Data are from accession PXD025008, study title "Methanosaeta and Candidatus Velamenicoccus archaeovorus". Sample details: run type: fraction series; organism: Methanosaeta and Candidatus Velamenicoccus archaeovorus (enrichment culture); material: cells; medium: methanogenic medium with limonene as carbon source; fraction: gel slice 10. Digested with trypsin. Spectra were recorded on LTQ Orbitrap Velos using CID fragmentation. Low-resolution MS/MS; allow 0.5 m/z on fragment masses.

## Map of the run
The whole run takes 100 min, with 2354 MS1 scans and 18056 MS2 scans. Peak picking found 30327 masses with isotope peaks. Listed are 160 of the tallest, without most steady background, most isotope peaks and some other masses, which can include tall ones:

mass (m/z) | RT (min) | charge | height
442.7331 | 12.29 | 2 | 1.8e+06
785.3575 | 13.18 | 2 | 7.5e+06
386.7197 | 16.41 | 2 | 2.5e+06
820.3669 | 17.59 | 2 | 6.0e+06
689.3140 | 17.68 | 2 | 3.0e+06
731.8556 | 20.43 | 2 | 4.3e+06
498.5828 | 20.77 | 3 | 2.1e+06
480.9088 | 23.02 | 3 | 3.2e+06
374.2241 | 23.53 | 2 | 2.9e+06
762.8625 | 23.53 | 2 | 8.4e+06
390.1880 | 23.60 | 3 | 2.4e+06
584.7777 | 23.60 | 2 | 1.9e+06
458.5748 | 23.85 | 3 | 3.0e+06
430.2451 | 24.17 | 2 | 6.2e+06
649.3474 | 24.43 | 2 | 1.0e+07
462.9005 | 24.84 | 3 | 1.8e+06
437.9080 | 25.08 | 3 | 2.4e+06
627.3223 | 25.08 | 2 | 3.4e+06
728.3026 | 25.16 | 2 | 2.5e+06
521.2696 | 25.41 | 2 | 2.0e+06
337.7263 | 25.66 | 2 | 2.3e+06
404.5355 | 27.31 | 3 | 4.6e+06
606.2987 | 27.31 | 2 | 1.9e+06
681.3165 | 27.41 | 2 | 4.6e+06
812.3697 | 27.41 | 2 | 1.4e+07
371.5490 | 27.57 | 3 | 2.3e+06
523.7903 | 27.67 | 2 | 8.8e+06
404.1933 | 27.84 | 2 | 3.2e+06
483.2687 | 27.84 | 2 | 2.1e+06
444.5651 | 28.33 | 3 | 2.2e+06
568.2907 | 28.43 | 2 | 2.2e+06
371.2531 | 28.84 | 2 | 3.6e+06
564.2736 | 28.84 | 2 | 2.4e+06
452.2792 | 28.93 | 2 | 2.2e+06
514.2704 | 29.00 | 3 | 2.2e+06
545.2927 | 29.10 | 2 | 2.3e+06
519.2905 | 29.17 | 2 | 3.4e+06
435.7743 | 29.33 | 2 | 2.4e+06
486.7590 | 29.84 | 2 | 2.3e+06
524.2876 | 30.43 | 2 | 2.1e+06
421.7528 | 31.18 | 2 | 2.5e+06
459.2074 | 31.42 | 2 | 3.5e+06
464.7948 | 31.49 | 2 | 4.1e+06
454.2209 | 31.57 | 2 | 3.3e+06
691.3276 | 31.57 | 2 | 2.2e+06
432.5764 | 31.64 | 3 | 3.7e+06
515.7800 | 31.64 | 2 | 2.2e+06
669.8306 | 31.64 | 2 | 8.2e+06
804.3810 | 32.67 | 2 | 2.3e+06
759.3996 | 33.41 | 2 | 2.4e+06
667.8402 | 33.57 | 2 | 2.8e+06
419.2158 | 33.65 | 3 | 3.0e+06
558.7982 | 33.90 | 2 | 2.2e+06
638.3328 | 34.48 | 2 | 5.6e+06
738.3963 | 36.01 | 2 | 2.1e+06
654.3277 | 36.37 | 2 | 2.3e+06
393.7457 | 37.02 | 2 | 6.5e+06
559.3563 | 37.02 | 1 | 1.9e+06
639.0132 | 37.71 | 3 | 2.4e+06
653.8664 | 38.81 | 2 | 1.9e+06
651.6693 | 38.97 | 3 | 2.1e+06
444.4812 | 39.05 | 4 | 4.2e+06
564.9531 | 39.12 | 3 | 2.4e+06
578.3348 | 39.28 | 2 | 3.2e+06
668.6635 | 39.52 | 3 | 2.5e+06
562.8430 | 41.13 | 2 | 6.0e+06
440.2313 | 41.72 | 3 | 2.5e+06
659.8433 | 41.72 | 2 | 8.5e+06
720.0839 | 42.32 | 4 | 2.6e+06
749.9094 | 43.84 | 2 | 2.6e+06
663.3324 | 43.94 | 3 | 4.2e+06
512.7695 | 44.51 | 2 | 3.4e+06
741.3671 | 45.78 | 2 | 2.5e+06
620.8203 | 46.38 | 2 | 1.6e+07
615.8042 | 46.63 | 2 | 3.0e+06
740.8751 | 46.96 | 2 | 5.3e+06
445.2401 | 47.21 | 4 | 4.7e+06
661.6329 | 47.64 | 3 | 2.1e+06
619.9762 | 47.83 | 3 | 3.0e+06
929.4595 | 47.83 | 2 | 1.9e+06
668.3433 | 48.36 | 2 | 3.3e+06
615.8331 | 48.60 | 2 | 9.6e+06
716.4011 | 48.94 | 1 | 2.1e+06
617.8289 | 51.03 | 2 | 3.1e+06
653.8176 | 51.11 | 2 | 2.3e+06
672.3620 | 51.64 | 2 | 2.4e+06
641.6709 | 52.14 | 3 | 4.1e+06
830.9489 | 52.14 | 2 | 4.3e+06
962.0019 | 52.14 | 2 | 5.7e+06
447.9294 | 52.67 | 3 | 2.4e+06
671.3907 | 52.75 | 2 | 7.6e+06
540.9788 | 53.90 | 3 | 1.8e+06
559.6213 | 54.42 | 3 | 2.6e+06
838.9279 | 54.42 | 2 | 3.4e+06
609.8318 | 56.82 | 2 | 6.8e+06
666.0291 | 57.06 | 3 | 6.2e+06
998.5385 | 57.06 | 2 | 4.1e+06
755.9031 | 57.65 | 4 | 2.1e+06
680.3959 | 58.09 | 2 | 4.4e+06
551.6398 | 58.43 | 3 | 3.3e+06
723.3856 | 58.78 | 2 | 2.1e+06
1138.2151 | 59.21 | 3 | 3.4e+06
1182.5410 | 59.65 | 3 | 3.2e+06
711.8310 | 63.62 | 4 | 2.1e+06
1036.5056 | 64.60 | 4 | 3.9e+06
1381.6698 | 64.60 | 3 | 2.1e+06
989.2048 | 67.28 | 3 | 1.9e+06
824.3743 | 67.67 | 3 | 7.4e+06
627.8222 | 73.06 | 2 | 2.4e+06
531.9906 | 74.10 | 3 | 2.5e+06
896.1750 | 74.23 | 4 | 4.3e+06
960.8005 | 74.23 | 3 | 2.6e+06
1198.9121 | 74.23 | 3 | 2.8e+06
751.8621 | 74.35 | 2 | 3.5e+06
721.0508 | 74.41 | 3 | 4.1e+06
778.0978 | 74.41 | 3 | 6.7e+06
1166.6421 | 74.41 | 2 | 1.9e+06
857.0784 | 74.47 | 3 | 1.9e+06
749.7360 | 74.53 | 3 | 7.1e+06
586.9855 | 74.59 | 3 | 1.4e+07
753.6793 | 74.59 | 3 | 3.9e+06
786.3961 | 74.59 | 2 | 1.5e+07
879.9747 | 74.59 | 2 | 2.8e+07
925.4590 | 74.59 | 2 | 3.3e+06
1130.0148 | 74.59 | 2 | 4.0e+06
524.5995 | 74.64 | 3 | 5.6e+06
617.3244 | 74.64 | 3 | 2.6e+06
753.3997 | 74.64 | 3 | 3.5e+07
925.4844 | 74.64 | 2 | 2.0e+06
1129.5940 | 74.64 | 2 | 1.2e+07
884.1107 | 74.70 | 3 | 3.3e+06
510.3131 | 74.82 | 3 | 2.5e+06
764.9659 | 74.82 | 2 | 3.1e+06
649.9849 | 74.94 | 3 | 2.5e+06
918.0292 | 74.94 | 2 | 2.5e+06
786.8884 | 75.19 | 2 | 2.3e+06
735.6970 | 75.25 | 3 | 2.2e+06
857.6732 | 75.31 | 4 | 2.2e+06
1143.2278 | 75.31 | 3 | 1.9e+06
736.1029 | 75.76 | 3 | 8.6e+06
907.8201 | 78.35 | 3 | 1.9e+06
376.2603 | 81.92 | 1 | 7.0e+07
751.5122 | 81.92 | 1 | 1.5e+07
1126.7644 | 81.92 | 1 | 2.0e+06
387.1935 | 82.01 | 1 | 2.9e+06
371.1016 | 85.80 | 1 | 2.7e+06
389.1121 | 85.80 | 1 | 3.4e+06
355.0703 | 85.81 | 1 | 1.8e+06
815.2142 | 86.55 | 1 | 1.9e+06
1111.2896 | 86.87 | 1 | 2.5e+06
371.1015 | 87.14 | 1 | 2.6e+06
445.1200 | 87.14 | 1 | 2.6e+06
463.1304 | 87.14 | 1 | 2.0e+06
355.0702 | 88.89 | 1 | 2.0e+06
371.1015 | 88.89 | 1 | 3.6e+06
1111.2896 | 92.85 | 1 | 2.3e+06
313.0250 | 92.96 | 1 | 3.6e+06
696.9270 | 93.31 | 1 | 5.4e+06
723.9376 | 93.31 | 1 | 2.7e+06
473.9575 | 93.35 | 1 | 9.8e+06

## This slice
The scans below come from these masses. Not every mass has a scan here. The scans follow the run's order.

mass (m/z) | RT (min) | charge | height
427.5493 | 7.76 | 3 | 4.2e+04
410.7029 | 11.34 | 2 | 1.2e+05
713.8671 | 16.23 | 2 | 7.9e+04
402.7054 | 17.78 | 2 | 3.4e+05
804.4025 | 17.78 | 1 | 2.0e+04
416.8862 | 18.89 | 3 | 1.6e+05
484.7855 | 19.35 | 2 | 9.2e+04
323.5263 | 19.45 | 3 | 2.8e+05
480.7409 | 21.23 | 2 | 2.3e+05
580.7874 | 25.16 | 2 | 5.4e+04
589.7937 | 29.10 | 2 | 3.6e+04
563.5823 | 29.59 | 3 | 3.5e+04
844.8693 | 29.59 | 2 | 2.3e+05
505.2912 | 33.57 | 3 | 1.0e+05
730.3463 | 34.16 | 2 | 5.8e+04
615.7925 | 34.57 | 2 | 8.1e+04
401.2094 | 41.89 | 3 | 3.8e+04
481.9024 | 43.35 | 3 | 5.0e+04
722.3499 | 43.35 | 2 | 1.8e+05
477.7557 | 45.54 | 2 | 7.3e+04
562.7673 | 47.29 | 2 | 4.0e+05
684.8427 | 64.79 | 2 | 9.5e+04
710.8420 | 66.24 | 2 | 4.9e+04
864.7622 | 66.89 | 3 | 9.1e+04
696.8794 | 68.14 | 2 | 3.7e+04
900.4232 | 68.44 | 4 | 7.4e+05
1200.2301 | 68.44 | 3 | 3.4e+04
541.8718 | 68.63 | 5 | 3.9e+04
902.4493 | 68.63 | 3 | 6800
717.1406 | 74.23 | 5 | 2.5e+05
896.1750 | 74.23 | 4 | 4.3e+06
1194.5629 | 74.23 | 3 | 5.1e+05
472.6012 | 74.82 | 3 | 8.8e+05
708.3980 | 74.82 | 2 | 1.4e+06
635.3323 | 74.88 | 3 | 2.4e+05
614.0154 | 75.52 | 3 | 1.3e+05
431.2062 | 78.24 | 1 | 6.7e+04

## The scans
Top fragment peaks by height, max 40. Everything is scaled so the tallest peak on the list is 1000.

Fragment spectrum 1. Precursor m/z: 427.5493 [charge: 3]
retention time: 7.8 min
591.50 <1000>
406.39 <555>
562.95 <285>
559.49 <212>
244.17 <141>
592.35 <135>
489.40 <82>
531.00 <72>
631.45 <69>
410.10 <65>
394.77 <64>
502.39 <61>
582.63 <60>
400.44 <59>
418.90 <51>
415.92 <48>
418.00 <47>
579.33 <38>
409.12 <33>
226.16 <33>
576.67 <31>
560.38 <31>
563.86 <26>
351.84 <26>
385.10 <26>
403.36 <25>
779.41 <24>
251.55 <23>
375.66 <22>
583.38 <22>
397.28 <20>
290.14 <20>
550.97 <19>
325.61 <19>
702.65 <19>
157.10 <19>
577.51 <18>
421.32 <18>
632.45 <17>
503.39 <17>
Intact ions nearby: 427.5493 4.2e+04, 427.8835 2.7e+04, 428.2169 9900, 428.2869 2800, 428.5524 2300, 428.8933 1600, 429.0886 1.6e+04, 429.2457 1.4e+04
Peptide: VGM(ox)M(ox)QAEVQKK - 99%
Matched peaks:
591.50 → y10++
562.95 → y9++
489.40 → y8++
631.45 → y5
502.39 → y4
415.92 → y7++
579.33 → b5
351.84 → y6++
403.36 → y3
779.41 → b7
632.45 → y5 isotope
503.39 → y4 isotope

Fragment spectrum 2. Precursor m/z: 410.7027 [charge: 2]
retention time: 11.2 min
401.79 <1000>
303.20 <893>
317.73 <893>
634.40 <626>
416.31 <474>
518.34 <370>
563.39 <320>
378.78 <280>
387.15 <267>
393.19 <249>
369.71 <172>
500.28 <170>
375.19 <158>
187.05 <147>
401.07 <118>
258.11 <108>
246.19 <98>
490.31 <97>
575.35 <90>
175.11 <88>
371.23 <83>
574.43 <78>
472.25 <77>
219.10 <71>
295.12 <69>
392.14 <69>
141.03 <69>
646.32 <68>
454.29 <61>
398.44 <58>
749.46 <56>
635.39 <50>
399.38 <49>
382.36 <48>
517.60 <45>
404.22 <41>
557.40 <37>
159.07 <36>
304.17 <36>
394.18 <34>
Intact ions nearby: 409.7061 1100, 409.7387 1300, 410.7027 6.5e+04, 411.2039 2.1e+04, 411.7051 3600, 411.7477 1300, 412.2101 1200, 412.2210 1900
Peptide: ADAM(ox)IGAR - 99%
Matched peaks:
401.79 → precursor-H2O++
303.20 → y3
317.73 → y6++
634.40 → y6
416.31 → y4
518.34 → b5
563.39 → y5
387.15 → b4-H2O
500.28 → b5-H2O
375.19 → y7++
187.05 → b2
258.11 → b3
246.19 → y2
490.31 → a5
575.35 → b6
175.11 → y1
646.32 → b7
749.46 → y7
635.39 → y6 isotope
557.40 → b6-H2O
159.07 → a2

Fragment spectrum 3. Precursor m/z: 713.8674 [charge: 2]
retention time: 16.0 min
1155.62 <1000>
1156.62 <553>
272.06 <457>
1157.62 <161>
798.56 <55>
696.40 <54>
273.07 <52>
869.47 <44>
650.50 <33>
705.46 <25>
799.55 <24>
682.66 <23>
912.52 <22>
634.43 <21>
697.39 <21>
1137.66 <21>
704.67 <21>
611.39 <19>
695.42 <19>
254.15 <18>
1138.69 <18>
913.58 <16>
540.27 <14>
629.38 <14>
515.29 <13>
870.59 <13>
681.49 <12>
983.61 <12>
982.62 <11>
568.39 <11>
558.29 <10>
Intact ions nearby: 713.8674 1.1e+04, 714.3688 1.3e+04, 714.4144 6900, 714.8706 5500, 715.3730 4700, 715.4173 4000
Peptide: NNSNQIEELIPR - 30%
Matched peaks:
1155.62 → b10
1156.62 → b10 isotope
272.06 → y2
869.47 → y7
912.52 → b8-NH3
1137.66 → b10-H2O
1138.69 → b10-H2O isotope
913.58 → b8-NH3 isotope
870.59 → y7 isotope

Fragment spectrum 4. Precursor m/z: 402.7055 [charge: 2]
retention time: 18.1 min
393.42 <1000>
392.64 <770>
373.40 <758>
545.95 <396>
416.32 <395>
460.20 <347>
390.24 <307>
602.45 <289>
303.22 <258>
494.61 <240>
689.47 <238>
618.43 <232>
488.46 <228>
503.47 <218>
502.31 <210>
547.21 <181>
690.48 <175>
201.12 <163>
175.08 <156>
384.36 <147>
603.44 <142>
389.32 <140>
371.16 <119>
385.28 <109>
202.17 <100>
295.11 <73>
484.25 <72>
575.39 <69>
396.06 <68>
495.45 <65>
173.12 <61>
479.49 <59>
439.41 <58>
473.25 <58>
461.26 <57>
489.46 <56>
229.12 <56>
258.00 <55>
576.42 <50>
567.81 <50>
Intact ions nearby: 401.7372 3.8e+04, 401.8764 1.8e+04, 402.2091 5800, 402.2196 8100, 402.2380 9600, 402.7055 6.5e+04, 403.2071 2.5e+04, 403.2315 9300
Relative to scan 2, this peptide measures about 15.99 Da lighter. The peaks in common include scan 2's y1, y3 and y4. Moved by the same mass: that scan's b5 to 502.31, y5 to 547.21, y6 to 618.43.
Peptide: ADAMIGAR - 99%
Matched peaks:
393.42 → precursor-H2O++
416.32 → y4
303.22 → y3
618.43 → y6
502.31 → b5
547.21 → y5
175.08 → y1
389.32 → b4
371.16 → b4-H2O
484.25 → b5-H2O
229.12 → y2-NH3

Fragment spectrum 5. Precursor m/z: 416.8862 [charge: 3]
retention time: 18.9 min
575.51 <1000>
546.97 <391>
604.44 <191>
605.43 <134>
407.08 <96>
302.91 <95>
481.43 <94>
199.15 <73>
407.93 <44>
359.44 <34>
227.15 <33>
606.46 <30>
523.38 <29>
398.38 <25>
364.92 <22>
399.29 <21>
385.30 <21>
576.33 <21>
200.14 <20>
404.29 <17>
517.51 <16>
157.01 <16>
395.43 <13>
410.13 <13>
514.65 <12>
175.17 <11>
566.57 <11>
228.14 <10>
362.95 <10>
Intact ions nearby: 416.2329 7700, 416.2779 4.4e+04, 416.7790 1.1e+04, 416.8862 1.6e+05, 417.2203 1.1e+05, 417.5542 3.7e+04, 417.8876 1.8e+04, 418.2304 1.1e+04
Peptide: VGMMQAEVQKK - 90%
Matched peaks:
575.51 → y10++
546.97 → y9++
407.08 → y7-H2O++ or y7-NH3++
481.43 → y8++
385.30 → y3-H2O

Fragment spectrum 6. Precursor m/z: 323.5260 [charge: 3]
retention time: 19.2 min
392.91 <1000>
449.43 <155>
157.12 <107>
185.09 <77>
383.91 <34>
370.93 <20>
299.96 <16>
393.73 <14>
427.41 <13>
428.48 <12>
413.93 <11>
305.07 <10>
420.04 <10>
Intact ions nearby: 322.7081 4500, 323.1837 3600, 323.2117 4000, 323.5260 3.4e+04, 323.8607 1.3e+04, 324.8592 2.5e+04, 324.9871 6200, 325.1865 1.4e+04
Peptide: ALENIRPR - 90%
Matched peaks:
392.91 → y6++
449.43 → y7++
157.12 → y1-H2O or a2
185.09 → b2
383.91 → y6-H2O++

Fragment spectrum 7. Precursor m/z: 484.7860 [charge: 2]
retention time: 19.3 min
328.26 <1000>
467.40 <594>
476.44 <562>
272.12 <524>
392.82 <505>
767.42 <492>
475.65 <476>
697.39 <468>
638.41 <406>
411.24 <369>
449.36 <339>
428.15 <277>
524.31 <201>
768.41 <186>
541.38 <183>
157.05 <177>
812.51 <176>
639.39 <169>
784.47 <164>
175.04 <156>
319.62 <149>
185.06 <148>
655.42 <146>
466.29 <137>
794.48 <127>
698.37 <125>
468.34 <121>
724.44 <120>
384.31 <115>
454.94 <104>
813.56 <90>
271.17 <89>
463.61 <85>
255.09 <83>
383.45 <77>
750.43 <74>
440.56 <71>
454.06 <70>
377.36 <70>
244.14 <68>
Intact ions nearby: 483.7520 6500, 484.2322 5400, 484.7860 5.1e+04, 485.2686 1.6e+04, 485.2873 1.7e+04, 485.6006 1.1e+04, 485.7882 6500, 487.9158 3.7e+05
Same neutral mass as scan 6, in a different charge state and at about the same time. The peaks in common include that scan's b2, y6++ and y7++.
Peptide: ALENIRPR - 99%
Matched peaks:
328.26 → y5++
272.12 → y2
392.82 → y6++
767.42 → y6-NH3
475.65 → precursor-H2O++
697.39 → b6
638.41 → y5-NH3
411.24 → y3-NH3 or b4-NH3
449.36 → y7++
428.15 → b4 or y3
524.31 → y4-NH3 or b5-NH3
768.41 → y6-NH3 isotope
541.38 → y4
157.05 → a2 or y1-H2O
639.39 → y5-NH3 isotope
784.47 → y6
175.04 → y1
185.06 → b2
655.42 → y5
794.48 → b7
698.37 → b6 isotope
271.17 → y4++
255.09 → y2-NH3

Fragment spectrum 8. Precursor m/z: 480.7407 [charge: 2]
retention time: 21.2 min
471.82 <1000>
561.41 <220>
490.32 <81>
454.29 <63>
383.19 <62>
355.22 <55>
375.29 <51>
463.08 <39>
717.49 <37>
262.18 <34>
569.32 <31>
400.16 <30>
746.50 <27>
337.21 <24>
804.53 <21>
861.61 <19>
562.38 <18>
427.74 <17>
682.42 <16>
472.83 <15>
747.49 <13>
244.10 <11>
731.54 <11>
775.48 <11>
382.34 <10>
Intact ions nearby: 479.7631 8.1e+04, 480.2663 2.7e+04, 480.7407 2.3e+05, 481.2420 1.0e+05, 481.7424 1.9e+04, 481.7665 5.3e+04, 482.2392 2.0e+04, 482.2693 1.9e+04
Peptide: QDGVADISR - 99%
Matched peaks:
471.82 → precursor-H2O++
561.41 → y5
490.32 → y4
454.29 → b5-NH3
383.19 → b4-NH3
375.29 → y3
717.49 → y7
262.18 → y2
569.32 → b6-NH3
400.16 → b4
562.38 → y5 isotope

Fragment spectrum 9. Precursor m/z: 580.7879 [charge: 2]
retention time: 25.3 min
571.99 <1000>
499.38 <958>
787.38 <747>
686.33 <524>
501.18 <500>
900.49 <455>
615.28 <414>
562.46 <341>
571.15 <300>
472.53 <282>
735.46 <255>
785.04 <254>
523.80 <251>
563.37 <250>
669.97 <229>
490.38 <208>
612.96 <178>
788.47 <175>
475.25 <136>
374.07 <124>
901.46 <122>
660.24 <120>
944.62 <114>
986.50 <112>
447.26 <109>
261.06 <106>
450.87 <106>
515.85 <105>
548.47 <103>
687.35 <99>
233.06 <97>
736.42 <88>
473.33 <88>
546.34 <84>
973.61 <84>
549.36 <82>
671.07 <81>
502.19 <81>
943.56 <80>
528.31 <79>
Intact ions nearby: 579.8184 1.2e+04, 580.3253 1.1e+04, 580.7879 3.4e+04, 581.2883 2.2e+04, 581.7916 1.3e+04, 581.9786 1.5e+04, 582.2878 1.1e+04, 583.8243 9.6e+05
Peptide: YPLTANPNDR - 99%
Matched peaks:
571.99 → precursor-H2O++
499.38 → y9++
787.38 → y7
686.33 → y6
501.18 → y4
900.49 → y8
615.28 → y5
788.47 → y7 isotope
475.25 → b4
374.07 → b3
901.46 → y8 isotope
660.24 → b6
986.50 → b9
447.26 → a4
261.06 → b2
450.87 → y8++
687.35 → y6 isotope
233.06 → a2
546.34 → b5
502.19 → y4 isotope
528.31 → b5-H2O

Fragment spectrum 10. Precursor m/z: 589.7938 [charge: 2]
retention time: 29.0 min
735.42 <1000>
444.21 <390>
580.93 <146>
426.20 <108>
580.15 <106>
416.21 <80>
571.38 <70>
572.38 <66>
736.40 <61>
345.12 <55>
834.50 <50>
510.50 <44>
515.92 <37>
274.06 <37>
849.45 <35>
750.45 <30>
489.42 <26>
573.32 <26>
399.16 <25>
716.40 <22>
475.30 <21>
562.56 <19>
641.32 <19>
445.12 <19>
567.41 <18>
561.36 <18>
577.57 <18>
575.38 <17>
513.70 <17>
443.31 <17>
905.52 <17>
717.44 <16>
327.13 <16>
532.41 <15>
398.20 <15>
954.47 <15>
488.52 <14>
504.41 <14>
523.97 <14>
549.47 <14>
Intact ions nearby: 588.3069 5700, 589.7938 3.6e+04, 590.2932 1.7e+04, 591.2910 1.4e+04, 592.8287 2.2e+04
Peptide: TGDAVPFNTTR - 85%
Matched peaks:
735.42 → y6
444.21 → b5
580.93 → precursor-H2O++
426.20 → b5-H2O
416.21 → a5
736.40 → y6 isotope
345.12 → b4
834.50 → y7
274.06 → b3
445.12 → b5 isotope

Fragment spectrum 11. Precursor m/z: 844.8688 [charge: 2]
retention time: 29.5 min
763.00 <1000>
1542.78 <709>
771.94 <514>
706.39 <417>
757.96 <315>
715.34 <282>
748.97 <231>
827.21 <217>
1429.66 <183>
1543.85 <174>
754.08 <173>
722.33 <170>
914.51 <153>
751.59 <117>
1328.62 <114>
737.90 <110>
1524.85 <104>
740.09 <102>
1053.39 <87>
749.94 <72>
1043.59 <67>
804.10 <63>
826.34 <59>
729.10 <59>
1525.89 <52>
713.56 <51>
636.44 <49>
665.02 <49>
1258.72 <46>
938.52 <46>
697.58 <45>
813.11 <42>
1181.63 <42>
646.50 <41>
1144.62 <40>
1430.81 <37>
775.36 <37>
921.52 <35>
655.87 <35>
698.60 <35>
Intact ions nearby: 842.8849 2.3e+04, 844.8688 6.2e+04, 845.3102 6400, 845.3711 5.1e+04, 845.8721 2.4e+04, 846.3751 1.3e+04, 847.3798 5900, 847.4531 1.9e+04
Peptide: DVSENTEYDKM(ox)TIQ - 99%
Matched peaks:
763.00 → b13-H2O++
1542.78 → b13
771.94 → b13++
706.39 → b12-H2O++
715.34 → b12++
1429.66 → b12
1543.85 → b13 isotope
914.51 → y7
751.59 → y6
1328.62 → b11
737.90 → y12++
1524.85 → b13-H2O
1053.39 → b9
1043.59 → y8
1525.89 → b13-H2O isotope
636.44 → y5
1258.72 → y10
938.52 → b8
1181.63 → b10
646.50 → b6
1144.62 → y9
1430.81 → b12 isotope
775.36 → b7
921.52 → b8-NH3

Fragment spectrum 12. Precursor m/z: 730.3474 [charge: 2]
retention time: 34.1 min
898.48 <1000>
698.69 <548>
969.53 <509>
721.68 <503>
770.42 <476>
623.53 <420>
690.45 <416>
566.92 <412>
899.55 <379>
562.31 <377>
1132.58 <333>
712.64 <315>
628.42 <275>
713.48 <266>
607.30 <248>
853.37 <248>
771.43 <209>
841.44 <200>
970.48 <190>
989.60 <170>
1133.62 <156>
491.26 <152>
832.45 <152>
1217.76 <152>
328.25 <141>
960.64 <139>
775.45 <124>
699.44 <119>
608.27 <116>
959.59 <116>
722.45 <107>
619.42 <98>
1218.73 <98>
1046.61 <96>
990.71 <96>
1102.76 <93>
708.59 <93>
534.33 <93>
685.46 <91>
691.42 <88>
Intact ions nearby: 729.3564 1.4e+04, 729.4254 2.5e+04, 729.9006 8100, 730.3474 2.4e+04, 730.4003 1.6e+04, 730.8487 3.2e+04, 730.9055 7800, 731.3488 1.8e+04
Peptide: DVIYAGAYNQM(ox)AK - 99%
Matched peaks:
898.48 → y8
969.53 → y9
721.68 → precursor-H2O++
770.42 → y6
623.53 → y11++
690.45 → b7
566.92 → y10++
899.55 → y8 isotope
562.31 → b5
1132.58 → y10
607.30 → y5
853.37 → b8
771.43 → y6 isotope
841.44 → y7
970.48 → y9 isotope
1133.62 → y10 isotope
491.26 → b4
328.25 → b3
608.27 → y5 isotope
619.42 → b6
534.33 → a5
691.42 → b7 isotope

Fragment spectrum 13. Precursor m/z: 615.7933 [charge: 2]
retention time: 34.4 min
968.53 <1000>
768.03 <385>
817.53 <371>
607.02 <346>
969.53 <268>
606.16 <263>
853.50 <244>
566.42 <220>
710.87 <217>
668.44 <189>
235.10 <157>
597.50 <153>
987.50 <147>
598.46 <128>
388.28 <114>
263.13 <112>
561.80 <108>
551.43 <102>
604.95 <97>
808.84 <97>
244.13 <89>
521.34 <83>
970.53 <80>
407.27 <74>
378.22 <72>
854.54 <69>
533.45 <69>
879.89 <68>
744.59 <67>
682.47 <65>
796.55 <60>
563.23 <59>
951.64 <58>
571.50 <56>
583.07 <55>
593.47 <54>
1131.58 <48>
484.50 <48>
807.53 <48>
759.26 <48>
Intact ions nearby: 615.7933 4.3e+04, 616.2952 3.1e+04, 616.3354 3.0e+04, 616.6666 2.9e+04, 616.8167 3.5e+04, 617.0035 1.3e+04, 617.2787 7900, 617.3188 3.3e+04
Peptide: VYDGQFNYPK - 99%
Matched peaks:
968.53 → y8
607.02 → precursor-H2O++
969.53 → y8 isotope
853.50 → y7
566.42 → y9++
668.44 → y5
235.10 → a2
987.50 → b8
263.13 → b2
244.13 → y2
521.34 → y4
378.22 → b3
854.54 → y7 isotope
682.47 → a6
796.55 → y6
563.23 → b5
1131.58 → y9
807.53 → b7-NH3

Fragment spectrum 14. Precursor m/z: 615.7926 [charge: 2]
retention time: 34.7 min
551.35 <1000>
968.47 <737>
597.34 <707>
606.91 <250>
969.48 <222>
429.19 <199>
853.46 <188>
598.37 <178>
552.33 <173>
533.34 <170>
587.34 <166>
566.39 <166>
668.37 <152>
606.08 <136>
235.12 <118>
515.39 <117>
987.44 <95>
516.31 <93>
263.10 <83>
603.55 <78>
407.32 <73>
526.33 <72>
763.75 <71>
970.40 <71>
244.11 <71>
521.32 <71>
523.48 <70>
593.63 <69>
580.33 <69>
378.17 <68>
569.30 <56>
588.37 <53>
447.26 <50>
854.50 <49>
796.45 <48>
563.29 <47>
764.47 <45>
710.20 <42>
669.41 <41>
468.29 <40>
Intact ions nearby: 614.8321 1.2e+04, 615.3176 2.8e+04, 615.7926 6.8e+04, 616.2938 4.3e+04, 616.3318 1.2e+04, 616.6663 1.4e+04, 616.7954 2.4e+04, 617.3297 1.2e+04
Same precursor as scan 13 and at about the same time. Shared peaks include scan 13's b8, y2, y4, y5, y6, y7, y8 and y9++.
Peptide: VYDGQFNYPK - 99%
Matched peaks:
968.47 → y8
606.91 → precursor-H2O++
969.48 → y8 isotope
853.46 → y7
566.39 → y9++
668.37 → y5
235.12 → a2
987.44 → b8
263.10 → b2
407.32 → y3
244.11 → y2
521.32 → y4
378.17 → b3
854.50 → y7 isotope
796.45 → y6
563.29 → b5
710.20 → b6
669.41 → y5 isotope

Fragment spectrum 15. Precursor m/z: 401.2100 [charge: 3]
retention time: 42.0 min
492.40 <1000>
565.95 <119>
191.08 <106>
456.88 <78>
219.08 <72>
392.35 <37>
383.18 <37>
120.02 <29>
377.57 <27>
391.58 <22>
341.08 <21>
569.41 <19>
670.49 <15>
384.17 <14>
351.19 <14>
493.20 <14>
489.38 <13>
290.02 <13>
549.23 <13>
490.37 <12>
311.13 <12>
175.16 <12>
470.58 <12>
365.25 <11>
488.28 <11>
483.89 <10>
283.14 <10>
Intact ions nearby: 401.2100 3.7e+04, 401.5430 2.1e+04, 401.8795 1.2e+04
Peptide: AFALHINMER - 90%
Matched peaks:
492.40 → y8++
565.95 → y9++
191.08 → a2
456.88 → y7++
219.08 → b2
120.02 → immonium F
377.57 → y9+++

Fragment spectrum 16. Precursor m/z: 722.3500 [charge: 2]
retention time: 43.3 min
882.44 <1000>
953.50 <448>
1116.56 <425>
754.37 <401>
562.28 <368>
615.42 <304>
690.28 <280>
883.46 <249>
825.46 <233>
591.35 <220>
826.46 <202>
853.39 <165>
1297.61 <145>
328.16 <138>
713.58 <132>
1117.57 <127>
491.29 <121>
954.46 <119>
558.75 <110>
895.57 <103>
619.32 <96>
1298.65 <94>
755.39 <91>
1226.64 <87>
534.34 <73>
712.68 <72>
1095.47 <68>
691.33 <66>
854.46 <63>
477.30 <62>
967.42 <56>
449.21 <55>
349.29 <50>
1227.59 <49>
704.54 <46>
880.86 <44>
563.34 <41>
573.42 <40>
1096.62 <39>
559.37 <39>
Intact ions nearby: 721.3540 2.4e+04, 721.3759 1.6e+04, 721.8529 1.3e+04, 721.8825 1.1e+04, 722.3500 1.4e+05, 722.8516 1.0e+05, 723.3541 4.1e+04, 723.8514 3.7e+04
Relative to scan 12, this peptide measures about 15.99 Da lighter. Shared peaks include scan 12's b3, b4, b5, b6, b7 and b8. Shifted by that mass: scan 12's y5 to 591.35, y6 to 754.37, y7 to 825.46, y8 to 882.44, y9 to 953.50.
Peptide: DVIYAGAYNQMAK - 99%
Matched peaks:
882.44 → y8
953.50 → y9
1116.56 → y10
754.37 → y6
562.28 → b5
615.42 → y11++
690.28 → b7
883.46 → y8 isotope
825.46 → y7
591.35 → y5
853.39 → b8
1297.61 → b12
328.16 → b3
713.58 → precursor-H2O++
1117.57 → y10 isotope
491.29 → b4
954.46 → y9 isotope
558.75 → y10++
619.32 → b6
1298.65 → b12 isotope
755.39 → y6 isotope
1226.64 → b11
534.34 → a5
1095.47 → b10
691.33 → b7 isotope
854.46 → b8 isotope
477.30 → y4
967.42 → b9
349.29 → y3
1227.59 → b11 isotope
563.34 → b5 isotope
573.42 → y5-H2O
1096.62 → b10 isotope

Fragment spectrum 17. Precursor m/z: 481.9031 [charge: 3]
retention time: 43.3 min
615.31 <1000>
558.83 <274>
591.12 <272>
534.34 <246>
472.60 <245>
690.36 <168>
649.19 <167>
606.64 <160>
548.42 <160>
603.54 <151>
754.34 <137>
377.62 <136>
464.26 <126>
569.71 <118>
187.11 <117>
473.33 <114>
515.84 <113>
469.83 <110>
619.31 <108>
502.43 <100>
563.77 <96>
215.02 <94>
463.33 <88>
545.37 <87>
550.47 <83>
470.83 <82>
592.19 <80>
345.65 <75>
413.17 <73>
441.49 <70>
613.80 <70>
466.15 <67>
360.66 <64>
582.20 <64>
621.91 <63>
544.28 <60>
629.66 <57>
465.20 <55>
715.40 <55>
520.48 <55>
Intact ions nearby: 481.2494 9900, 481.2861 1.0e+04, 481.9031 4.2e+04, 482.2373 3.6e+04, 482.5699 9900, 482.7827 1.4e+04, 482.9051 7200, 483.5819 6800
Same neutral mass as scan 16, in a different charge state and at about the same time. Recurring here: that scan's b6, b7, y6, y10++ and y11++.
Peptide: DVIYAGAYNQMAK - 99%
Matched peaks:
615.31 → y11++
558.83 → y10++
690.36 → b7
649.19 → b12++
548.42 → b10++
754.34 → y6
377.62 → y6++
187.11 → a2
473.33 → b4-H2O
619.31 → b6
215.02 → b2
345.65 → b7++
413.17 → y7++
613.80 → b11++
544.28 → b5-H2O

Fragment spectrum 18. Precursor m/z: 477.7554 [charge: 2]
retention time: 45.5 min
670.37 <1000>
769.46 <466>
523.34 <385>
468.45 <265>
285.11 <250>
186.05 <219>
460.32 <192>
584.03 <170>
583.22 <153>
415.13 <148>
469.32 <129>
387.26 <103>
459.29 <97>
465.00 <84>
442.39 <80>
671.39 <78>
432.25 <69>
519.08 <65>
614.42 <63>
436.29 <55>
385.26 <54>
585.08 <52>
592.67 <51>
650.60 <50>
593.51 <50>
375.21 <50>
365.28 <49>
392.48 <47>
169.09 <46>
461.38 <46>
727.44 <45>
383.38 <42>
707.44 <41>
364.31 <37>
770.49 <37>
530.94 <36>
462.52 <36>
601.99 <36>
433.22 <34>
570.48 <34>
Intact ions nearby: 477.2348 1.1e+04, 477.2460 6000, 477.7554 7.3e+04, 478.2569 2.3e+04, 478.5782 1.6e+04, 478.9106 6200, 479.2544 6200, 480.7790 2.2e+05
Peptide: ANVFSAFAK - 99%
Matched peaks:
670.37 → y6
769.46 → y7
523.34 → y5
285.11 → b3
186.05 → b2
415.13 → b4-NH3
442.39 → y8++
671.39 → y6 isotope
432.25 → b4
436.29 → y4
385.26 → y7++
365.28 → y3
169.09 → b2-NH3
770.49 → y7 isotope

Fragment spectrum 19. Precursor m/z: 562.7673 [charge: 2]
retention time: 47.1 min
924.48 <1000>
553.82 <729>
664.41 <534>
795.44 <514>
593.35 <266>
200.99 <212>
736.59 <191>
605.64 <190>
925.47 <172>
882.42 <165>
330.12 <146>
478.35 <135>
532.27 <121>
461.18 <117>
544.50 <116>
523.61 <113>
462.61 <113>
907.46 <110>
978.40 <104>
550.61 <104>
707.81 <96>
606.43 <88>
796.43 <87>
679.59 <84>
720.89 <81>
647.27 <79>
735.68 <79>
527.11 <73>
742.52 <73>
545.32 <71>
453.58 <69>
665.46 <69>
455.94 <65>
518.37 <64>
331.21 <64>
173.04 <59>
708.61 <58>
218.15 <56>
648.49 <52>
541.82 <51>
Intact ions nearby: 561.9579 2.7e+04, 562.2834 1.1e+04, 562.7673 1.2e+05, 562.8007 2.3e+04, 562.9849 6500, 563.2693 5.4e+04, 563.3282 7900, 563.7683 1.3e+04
Peptide: AEEMADFLAK - 99%
Matched peaks:
924.48 → y8
553.82 → precursor-H2O++
664.41 → y6
795.44 → y7
593.35 → y5
200.99 → b2
925.47 → y8 isotope
330.12 → b3
478.35 → y4
532.27 → b5
461.18 → b4
907.46 → b8
978.40 → b9
796.43 → y7 isotope
647.27 → b6
665.46 → y6 isotope
518.37 → y9-H2O++
331.21 → y3
173.04 → a2
218.15 → y2

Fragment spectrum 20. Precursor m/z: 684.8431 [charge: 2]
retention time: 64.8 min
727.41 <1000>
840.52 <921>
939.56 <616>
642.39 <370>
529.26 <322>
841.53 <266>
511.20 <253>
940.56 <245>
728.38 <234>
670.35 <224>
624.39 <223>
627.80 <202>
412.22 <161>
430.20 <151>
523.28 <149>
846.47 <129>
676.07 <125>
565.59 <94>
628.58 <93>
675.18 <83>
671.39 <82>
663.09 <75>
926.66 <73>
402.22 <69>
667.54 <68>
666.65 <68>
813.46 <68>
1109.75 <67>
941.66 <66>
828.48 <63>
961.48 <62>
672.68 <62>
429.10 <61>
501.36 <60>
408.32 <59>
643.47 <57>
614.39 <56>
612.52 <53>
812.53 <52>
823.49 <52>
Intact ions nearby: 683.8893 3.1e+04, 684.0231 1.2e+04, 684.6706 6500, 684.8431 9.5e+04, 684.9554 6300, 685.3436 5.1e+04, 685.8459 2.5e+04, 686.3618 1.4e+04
Peptide: SGDGLVLGFDFNK - 99%
Matched peaks:
727.41 → y6
840.52 → y7
939.56 → y8
642.39 → b7
529.26 → b6
841.53 → y7 isotope
511.20 → b6-H2O
940.56 → y8 isotope
728.38 → y6 isotope
670.35 → y5
624.39 → b7-H2O
412.22 → b5-H2O
430.20 → b5
523.28 → y4
846.47 → b9
676.07 → precursor-H2O++
671.39 → y5 isotope
402.22 → a5
1109.75 → y10
828.48 → b9-H2O
961.48 → b10
501.36 → a6
408.32 → y3
643.47 → b7 isotope
614.39 → a7
823.49 → y7-NH3

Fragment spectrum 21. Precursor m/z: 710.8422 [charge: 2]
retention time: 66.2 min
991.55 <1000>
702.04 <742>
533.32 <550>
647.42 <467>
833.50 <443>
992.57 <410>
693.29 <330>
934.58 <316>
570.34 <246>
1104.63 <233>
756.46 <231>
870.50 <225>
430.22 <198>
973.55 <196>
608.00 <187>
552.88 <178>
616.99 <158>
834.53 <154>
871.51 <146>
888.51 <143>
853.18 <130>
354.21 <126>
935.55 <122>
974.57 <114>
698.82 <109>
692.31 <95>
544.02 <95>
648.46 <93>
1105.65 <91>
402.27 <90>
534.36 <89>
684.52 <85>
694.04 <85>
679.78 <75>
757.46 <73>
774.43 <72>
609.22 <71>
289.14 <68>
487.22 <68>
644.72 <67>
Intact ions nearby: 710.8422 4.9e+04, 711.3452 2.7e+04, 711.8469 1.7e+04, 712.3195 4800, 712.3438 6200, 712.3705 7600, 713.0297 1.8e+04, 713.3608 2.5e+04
Peptide: GMGALGTWNPFGGR - 99%
Matched peaks:
991.55 → y9
702.04 → precursor-H2O++
533.32 → y5
647.42 → y6
833.50 → y7
992.57 → y9 isotope
934.58 → y8
570.34 → b7-H2O
1104.63 → y10
756.46 → b8-H2O
870.50 → b9-H2O
430.22 → b5
973.55 → y9-H2O
608.00 → y12-H2O++
552.88 → y10++
616.99 → y12++
834.53 → y7 isotope
871.51 → b9-H2O isotope
888.51 → b9
935.55 → y8 isotope
974.57 → y9-H2O isotope
544.02 → y10-H2O++
648.46 → y6 isotope
1105.65 → y10 isotope
402.27 → a5
534.36 → y5 isotope
774.43 → b8
487.22 → b6

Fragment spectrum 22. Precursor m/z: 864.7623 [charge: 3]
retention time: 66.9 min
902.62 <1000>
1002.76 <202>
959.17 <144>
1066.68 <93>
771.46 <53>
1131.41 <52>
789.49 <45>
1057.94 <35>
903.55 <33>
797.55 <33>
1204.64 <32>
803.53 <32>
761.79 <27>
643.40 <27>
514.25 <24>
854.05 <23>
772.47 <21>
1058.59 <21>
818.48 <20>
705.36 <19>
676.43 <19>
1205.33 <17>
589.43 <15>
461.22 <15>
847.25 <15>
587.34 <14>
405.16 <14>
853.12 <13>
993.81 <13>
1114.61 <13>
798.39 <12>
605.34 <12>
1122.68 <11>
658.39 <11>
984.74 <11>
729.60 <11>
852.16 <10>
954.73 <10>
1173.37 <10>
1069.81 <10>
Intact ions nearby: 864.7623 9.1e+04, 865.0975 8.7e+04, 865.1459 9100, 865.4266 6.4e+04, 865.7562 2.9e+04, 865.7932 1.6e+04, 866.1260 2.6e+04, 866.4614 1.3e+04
Peptide: AIFEQSIPAINFGVSDVHAEYER - 90%
Matched peaks:
902.62 → y16++
1002.76 → y18++
959.17 → y17++
1066.68 → y19++
771.46 → b7-H2O
1131.41 → y20++
789.49 → b7
803.53 → y21+++
761.79 → y13++
854.05 → y15++
818.48 → y14++

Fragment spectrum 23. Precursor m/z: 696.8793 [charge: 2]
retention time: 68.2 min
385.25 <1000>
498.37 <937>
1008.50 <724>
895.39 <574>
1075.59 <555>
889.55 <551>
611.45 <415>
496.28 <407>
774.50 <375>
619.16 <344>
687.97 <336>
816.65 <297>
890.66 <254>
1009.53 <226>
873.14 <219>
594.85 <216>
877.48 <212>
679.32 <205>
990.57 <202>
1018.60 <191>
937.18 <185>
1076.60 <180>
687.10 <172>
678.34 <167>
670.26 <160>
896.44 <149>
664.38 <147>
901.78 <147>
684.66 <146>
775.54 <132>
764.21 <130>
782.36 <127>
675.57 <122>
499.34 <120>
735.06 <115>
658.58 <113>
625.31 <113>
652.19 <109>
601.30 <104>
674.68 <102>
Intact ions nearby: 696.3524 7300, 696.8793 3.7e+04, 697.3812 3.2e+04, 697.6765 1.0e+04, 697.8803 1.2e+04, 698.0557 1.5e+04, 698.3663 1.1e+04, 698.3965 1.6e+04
Peptide: FGLGEDYILPIR - 99%
Matched peaks:
385.25 → y3
498.37 → y4
1008.50 → b9
895.39 → b8
1075.59 → y9
889.55 → y7
611.45 → y5
774.50 → y6
619.16 → b6
687.97 → precursor-H2O++
890.66 → y7 isotope
1009.53 → b9 isotope
594.85 → y10++
877.48 → b8-H2O
990.57 → b9-H2O
1018.60 → y8
1076.60 → y9 isotope
896.44 → b8 isotope
775.54 → y6 isotope
782.36 → b7
499.34 → y4 isotope
601.30 → b6-H2O

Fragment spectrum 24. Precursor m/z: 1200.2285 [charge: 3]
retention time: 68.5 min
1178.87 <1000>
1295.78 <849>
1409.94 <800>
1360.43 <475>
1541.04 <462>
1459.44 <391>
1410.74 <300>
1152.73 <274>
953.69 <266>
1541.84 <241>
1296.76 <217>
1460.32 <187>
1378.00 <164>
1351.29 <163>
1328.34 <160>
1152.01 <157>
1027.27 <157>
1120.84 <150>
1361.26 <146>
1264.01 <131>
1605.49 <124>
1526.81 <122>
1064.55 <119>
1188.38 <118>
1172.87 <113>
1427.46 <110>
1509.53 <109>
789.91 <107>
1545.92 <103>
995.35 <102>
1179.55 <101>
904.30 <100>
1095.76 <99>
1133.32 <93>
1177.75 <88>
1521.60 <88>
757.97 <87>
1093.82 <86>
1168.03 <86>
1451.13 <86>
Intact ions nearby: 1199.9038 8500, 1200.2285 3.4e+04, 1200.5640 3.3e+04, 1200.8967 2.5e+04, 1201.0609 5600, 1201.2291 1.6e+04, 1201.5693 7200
Peptide: LSSTEYVVEGDDLHFVNNPAM(ox)QQFWDDIRR picked at isotope +1 - 85%
Matched peaks:
1295.78 → b12 or y21++
1409.94 → y23++
1360.43 → y22++
1541.04 → y25++
1459.44 → y24++
953.69 → y15++ or b17++
1027.27 → y16++
1264.01 → y9
1605.49 → y26++
1545.92 → b14
904.30 → y14++
1095.76 → y17++

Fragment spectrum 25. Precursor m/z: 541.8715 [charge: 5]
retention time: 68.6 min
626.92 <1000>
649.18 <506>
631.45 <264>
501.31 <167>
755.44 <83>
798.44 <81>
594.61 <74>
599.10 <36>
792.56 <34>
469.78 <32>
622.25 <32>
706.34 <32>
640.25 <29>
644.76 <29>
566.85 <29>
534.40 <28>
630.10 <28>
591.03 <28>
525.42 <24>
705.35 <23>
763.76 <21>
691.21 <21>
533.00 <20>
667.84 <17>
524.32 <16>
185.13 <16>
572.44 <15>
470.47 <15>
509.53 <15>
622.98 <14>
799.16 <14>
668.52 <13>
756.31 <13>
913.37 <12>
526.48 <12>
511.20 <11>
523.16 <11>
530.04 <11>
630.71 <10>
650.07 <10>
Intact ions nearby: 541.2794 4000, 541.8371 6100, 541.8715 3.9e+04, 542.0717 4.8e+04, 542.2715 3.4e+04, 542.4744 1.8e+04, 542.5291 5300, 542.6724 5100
Peptide: LAEEFDLHKIEAELEGAEYNKEK - 98%
Matched peaks:
626.92 → b17-H2O+++
501.31 → y4-NH3
755.44 → y13++ or y19+++
798.44 → y20+++
599.10 → b10++
469.78 → y8++
706.34 → y18+++
534.40 → y9++
630.10 → y16+++
591.03 → y10++
705.35 → b6
763.76 → b13++
691.21 → y12++

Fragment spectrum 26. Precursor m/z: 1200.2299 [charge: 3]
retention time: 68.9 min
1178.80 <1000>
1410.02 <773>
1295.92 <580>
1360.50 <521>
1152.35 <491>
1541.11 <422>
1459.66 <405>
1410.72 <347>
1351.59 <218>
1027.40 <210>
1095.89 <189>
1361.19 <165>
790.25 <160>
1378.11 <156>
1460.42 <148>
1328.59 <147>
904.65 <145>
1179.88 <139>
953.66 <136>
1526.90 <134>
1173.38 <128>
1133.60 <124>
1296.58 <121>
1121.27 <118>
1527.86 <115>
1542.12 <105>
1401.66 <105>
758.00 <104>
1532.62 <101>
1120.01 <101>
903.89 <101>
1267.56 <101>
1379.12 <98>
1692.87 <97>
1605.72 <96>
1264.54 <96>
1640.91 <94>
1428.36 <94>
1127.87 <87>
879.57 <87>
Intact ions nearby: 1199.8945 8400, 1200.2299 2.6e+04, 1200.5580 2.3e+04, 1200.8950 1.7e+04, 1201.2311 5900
Peptide: LSSTEYVVEGDDLHFVN(deam)NPAM(ox)QQFWDDIRR - 25%; alternatively LSSTEYVVEGDDLHFVNN(deam)PAM(ox)QQFWDDIRR - 25%; alternatively LSSTEYVVEGDDLHFVNNPAM(ox)QQ(deam)FWDDIRR - 20%; alternatively LSSTEYVVEGDDLHFVNNPAM(ox)Q(deam)QFWDDIRR - 20%
Matched peaks (best match):
1410.02 → y23++
1295.92 → y21++
1360.50 → y22++
1152.35 → y18++
1541.11 → y25++
1459.66 → y24++
1410.72 → y10
1351.59 → y22-H2O++
1027.40 → y16++
1095.89 → y17++
904.65 → y14++
1133.60 → y28+++
1267.56 → y20++ or a12
1692.87 → y13 or b15
1605.72 → y26++
879.57 → b8

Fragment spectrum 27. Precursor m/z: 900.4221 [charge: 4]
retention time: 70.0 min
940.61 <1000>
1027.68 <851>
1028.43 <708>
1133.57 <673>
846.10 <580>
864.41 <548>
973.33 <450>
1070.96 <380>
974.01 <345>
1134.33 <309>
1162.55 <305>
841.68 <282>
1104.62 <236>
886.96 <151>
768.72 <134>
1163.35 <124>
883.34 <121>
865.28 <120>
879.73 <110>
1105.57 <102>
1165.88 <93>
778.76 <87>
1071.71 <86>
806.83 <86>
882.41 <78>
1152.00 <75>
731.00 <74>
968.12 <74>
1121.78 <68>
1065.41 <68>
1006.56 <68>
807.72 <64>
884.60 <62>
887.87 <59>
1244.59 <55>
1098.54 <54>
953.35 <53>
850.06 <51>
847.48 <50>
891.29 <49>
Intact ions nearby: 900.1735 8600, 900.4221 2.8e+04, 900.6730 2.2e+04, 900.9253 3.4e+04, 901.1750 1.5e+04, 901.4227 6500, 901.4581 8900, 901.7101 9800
Peptide: LSSTEYVVEGDDLHFVNNPAM(ox)QQFWDDIRR picked at isotope +1 - 25%; alternatively LSSTEYVVEGDDLHFVNN(deam)PAM(ox)QQFWDDIRR - 10%
Matched peaks (best match):
1133.57 → y28+++
864.41 → y21+++
973.33 → y24+++
1162.55 → y29+++ or b11-H2O
1104.62 → y27+++
768.72 → y18+++
806.83 → y19+++
1152.00 → y18++
1065.41 → b10

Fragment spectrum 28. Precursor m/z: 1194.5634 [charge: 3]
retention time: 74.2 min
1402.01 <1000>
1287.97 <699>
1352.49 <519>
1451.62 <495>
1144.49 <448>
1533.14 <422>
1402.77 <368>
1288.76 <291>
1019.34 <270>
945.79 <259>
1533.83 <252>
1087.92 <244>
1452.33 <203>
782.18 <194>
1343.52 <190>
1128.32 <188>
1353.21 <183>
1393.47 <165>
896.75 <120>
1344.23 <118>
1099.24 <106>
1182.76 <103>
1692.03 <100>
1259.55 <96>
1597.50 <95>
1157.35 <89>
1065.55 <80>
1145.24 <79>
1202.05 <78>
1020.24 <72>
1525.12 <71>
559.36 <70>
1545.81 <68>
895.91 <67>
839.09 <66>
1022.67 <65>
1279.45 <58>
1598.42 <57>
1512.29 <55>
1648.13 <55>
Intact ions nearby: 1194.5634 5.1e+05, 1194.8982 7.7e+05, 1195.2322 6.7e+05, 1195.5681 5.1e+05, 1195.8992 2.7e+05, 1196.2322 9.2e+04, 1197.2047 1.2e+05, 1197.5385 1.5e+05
Peptide: LSSTEYVVEGDDLHFVNNPAMQQFWDDIRR - 99%
Matched peaks:
1402.01 → y23++
1287.97 → y21++ or b23++
1352.49 → y22++
1451.62 → y24++
1144.49 → y18++
1533.14 → y25++
1019.34 → y16++
945.79 → y15++
1087.92 → y17++
782.18 → y12++
1343.52 → y22-H2O++ or y22-NH3++
896.75 → b16++
1099.24 → y27+++
1259.55 → y20++
1597.50 → y26++
1065.55 → b10
1202.05 → y19++
559.36 → y4
839.09 → y13++
1512.29 → b26++
1648.13 → y27++

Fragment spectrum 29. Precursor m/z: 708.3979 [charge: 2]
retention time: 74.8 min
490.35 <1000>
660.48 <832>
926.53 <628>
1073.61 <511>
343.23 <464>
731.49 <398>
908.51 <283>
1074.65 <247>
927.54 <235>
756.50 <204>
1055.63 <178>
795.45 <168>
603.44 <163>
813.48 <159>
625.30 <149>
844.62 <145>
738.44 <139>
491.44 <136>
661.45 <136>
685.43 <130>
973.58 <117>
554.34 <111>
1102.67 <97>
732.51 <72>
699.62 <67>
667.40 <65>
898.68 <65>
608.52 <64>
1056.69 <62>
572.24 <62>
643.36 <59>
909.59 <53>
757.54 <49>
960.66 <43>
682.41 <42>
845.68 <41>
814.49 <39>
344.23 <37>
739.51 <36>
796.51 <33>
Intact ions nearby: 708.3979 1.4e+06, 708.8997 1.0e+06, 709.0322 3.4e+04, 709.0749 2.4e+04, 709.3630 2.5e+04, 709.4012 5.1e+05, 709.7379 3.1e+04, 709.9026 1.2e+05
Peptide: LSIEELAGLFPAR - 99%
Matched peaks:
490.35 → y4
660.48 → y6
926.53 → b9
1073.61 → b10
343.23 → y3
731.49 → y7
908.51 → b9-H2O
1074.65 → b10 isotope
927.54 → b9 isotope
756.50 → b7
1055.63 → b10-H2O
795.45 → b8-H2O
603.44 → y5
813.48 → b8
844.62 → y8
738.44 → b7-H2O
491.44 → y4 isotope
661.45 → y6 isotope
685.43 → b6
973.58 → y9
554.34 → b5-H2O
1102.67 → y10
732.51 → y7 isotope
699.62 → precursor-H2O++
667.40 → b6-H2O
898.68 → a9
608.52 → y11++
1056.69 → b10-H2O isotope
572.24 → b5
757.54 → b7 isotope
845.68 → y8 isotope
814.49 → b8 isotope
739.51 → b7-H2O isotope

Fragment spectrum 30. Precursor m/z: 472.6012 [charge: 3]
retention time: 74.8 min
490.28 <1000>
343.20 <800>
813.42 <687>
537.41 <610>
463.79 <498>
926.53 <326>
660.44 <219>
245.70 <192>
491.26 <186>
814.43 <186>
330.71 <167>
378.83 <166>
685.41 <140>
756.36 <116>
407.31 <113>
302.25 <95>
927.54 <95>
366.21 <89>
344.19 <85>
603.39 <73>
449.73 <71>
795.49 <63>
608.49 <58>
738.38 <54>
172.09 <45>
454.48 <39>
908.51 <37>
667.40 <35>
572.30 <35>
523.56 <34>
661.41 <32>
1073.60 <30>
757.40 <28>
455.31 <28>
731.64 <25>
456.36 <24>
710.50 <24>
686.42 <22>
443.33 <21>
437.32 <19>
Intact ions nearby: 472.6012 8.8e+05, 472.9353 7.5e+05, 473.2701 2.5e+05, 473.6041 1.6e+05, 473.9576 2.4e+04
Same neutral mass as scan 29, at another charge and at about the same time. Shared peaks include scan 29's b8, b9, b10, y3, y4, y5, y6 and y11++.
Peptide: LSIEELAGLFPAR - 99%
Matched peaks:
490.28 → y4
343.20 → y3
813.42 → b8
537.41 → b10++
463.79 → b9++
926.53 → b9
660.44 → y6
245.70 → y4++
491.26 → y4 isotope
814.43 → b8 isotope
330.71 → y6++
378.83 → b7++
685.41 → b6
756.36 → b7
407.31 → b8++
302.25 → y5++
927.54 → b9 isotope
366.21 → y7++
603.39 → y5
795.49 → b8-H2O
608.49 → y11++
738.38 → b7-H2O
172.09 → y3++
908.51 → b9-H2O
667.40 → b6-H2O
572.30 → b5
661.41 → y6 isotope
1073.60 → b10
757.40 → b7 isotope
686.42 → b6 isotope
443.33 → b4

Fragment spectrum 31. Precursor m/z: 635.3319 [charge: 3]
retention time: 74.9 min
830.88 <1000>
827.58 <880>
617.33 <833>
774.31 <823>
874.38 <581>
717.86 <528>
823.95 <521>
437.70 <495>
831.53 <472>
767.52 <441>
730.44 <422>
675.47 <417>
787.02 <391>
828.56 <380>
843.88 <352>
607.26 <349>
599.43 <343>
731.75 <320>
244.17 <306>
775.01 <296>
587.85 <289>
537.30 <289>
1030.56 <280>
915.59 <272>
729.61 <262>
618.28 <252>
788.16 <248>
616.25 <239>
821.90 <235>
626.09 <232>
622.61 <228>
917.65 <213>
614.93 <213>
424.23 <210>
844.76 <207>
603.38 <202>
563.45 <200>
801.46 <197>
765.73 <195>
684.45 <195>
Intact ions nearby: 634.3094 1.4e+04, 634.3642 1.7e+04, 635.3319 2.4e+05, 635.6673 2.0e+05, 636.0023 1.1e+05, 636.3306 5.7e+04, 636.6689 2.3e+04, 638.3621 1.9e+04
Peptide: EQLAIESFANAMEIIPK - 99%
Matched peaks:
830.88 → b15++
774.31 → b14++
717.86 → b13++
823.95 → y15++
767.52 → y14++
730.44 → y6
675.47 → y12++
599.43 → y5
731.75 → y13++
244.17 → y2
587.85 → b11++
537.30 → b5-H2O
915.59 → y8
821.90 → b15-H2O++
424.23 → b4-H2O
801.46 → y7
684.45 → b6

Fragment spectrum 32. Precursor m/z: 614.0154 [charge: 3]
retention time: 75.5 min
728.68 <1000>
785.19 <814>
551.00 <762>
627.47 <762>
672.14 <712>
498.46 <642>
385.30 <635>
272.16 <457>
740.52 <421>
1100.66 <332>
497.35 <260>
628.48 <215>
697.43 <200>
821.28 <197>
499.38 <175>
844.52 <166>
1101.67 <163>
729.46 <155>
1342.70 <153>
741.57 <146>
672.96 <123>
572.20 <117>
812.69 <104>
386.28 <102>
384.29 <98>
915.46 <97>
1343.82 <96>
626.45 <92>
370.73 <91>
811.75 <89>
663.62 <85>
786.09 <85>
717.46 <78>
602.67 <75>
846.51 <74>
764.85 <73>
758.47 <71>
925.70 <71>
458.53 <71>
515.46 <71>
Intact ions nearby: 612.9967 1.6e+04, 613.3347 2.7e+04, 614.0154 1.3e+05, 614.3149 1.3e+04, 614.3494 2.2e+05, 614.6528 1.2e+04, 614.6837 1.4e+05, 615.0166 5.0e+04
Peptide: AQLAIEAFANALEIIPR - 99%
Matched peaks:
728.68 → b14++
785.19 → b15++
551.00 → b11++
627.47 → y5
672.14 → b13++
498.46 → y4
385.30 → y3
272.16 → y2
740.52 → y6
1100.66 → b11
497.35 → b5
628.48 → y5 isotope
697.43 → b7
821.28 → y15++
499.38 → y4 isotope
844.52 → b8
1101.67 → b11 isotope
1342.70 → b13
741.57 → y6 isotope
572.20 → y10++
386.28 → y3 isotope
384.29 → b4
915.46 → b9
626.45 → b6
370.73 → y6++
764.85 → y14++
925.70 → y8
458.53 → b9++
515.46 → b10++

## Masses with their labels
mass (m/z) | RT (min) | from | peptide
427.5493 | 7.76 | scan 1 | VGM(ox)M(ox)QAEVQKK
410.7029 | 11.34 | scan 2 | ADAM(ox)IGAR
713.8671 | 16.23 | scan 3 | NNSNQIEELIPR (only a guess)
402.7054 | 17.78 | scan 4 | ADAMIGAR
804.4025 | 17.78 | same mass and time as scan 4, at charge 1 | ADAMIGAR
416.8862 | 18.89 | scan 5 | VGMMQAEVQKK
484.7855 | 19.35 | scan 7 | ALENIRPR
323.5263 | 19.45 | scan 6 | ALENIRPR
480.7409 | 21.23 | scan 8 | QDGVADISR
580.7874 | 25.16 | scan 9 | YPLTANPNDR
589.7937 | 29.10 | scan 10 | TGDAVPFNTTR
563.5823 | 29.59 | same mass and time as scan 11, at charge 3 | DVSENTEYDKM(ox)TIQ
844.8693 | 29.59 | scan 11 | DVSENTEYDKM(ox)TIQ
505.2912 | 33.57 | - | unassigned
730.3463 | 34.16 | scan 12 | DVIYAGAYNQM(ox)AK
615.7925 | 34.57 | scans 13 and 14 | VYDGQFNYPK
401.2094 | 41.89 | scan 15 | AFALHINMER
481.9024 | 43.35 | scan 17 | DVIYAGAYNQMAK
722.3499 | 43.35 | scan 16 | DVIYAGAYNQMAK
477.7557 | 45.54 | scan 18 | ANVFSAFAK
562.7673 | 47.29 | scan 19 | AEEMADFLAK
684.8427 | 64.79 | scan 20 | SGDGLVLGFDFNK
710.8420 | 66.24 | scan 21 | GMGALGTWNPFGGR
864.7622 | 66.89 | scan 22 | AIFEQSIPAINFGVSDVHAEYER
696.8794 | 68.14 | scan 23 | FGLGEDYILPIR
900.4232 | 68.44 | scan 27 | LSSTEYVVEGDDLHFVNNPAM(ox)QQFWDDIRR picked at isotope +1 (only a guess)
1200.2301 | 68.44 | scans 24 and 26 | LSSTEYVVEGDDLHFVNNPAM(ox)QQFWDDIRR picked at isotope +1
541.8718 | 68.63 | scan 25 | LAEEFDLHKIEAELEGAEYNKEK
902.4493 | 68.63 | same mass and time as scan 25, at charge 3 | LAEEFDLHKIEAELEGAEYNKEK
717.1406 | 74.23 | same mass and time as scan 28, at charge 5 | LSSTEYVVEGDDLHFVNNPAMQQFWDDIRR
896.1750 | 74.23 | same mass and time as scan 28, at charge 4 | LSSTEYVVEGDDLHFVNNPAMQQFWDDIRR
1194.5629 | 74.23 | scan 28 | LSSTEYVVEGDDLHFVNNPAMQQFWDDIRR
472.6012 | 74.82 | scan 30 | LSIEELAGLFPAR
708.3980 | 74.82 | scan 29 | LSIEELAGLFPAR
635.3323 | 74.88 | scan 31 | EQLAIESFANAMEIIPK
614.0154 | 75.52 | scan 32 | AQLAIEAFANALEIIPR
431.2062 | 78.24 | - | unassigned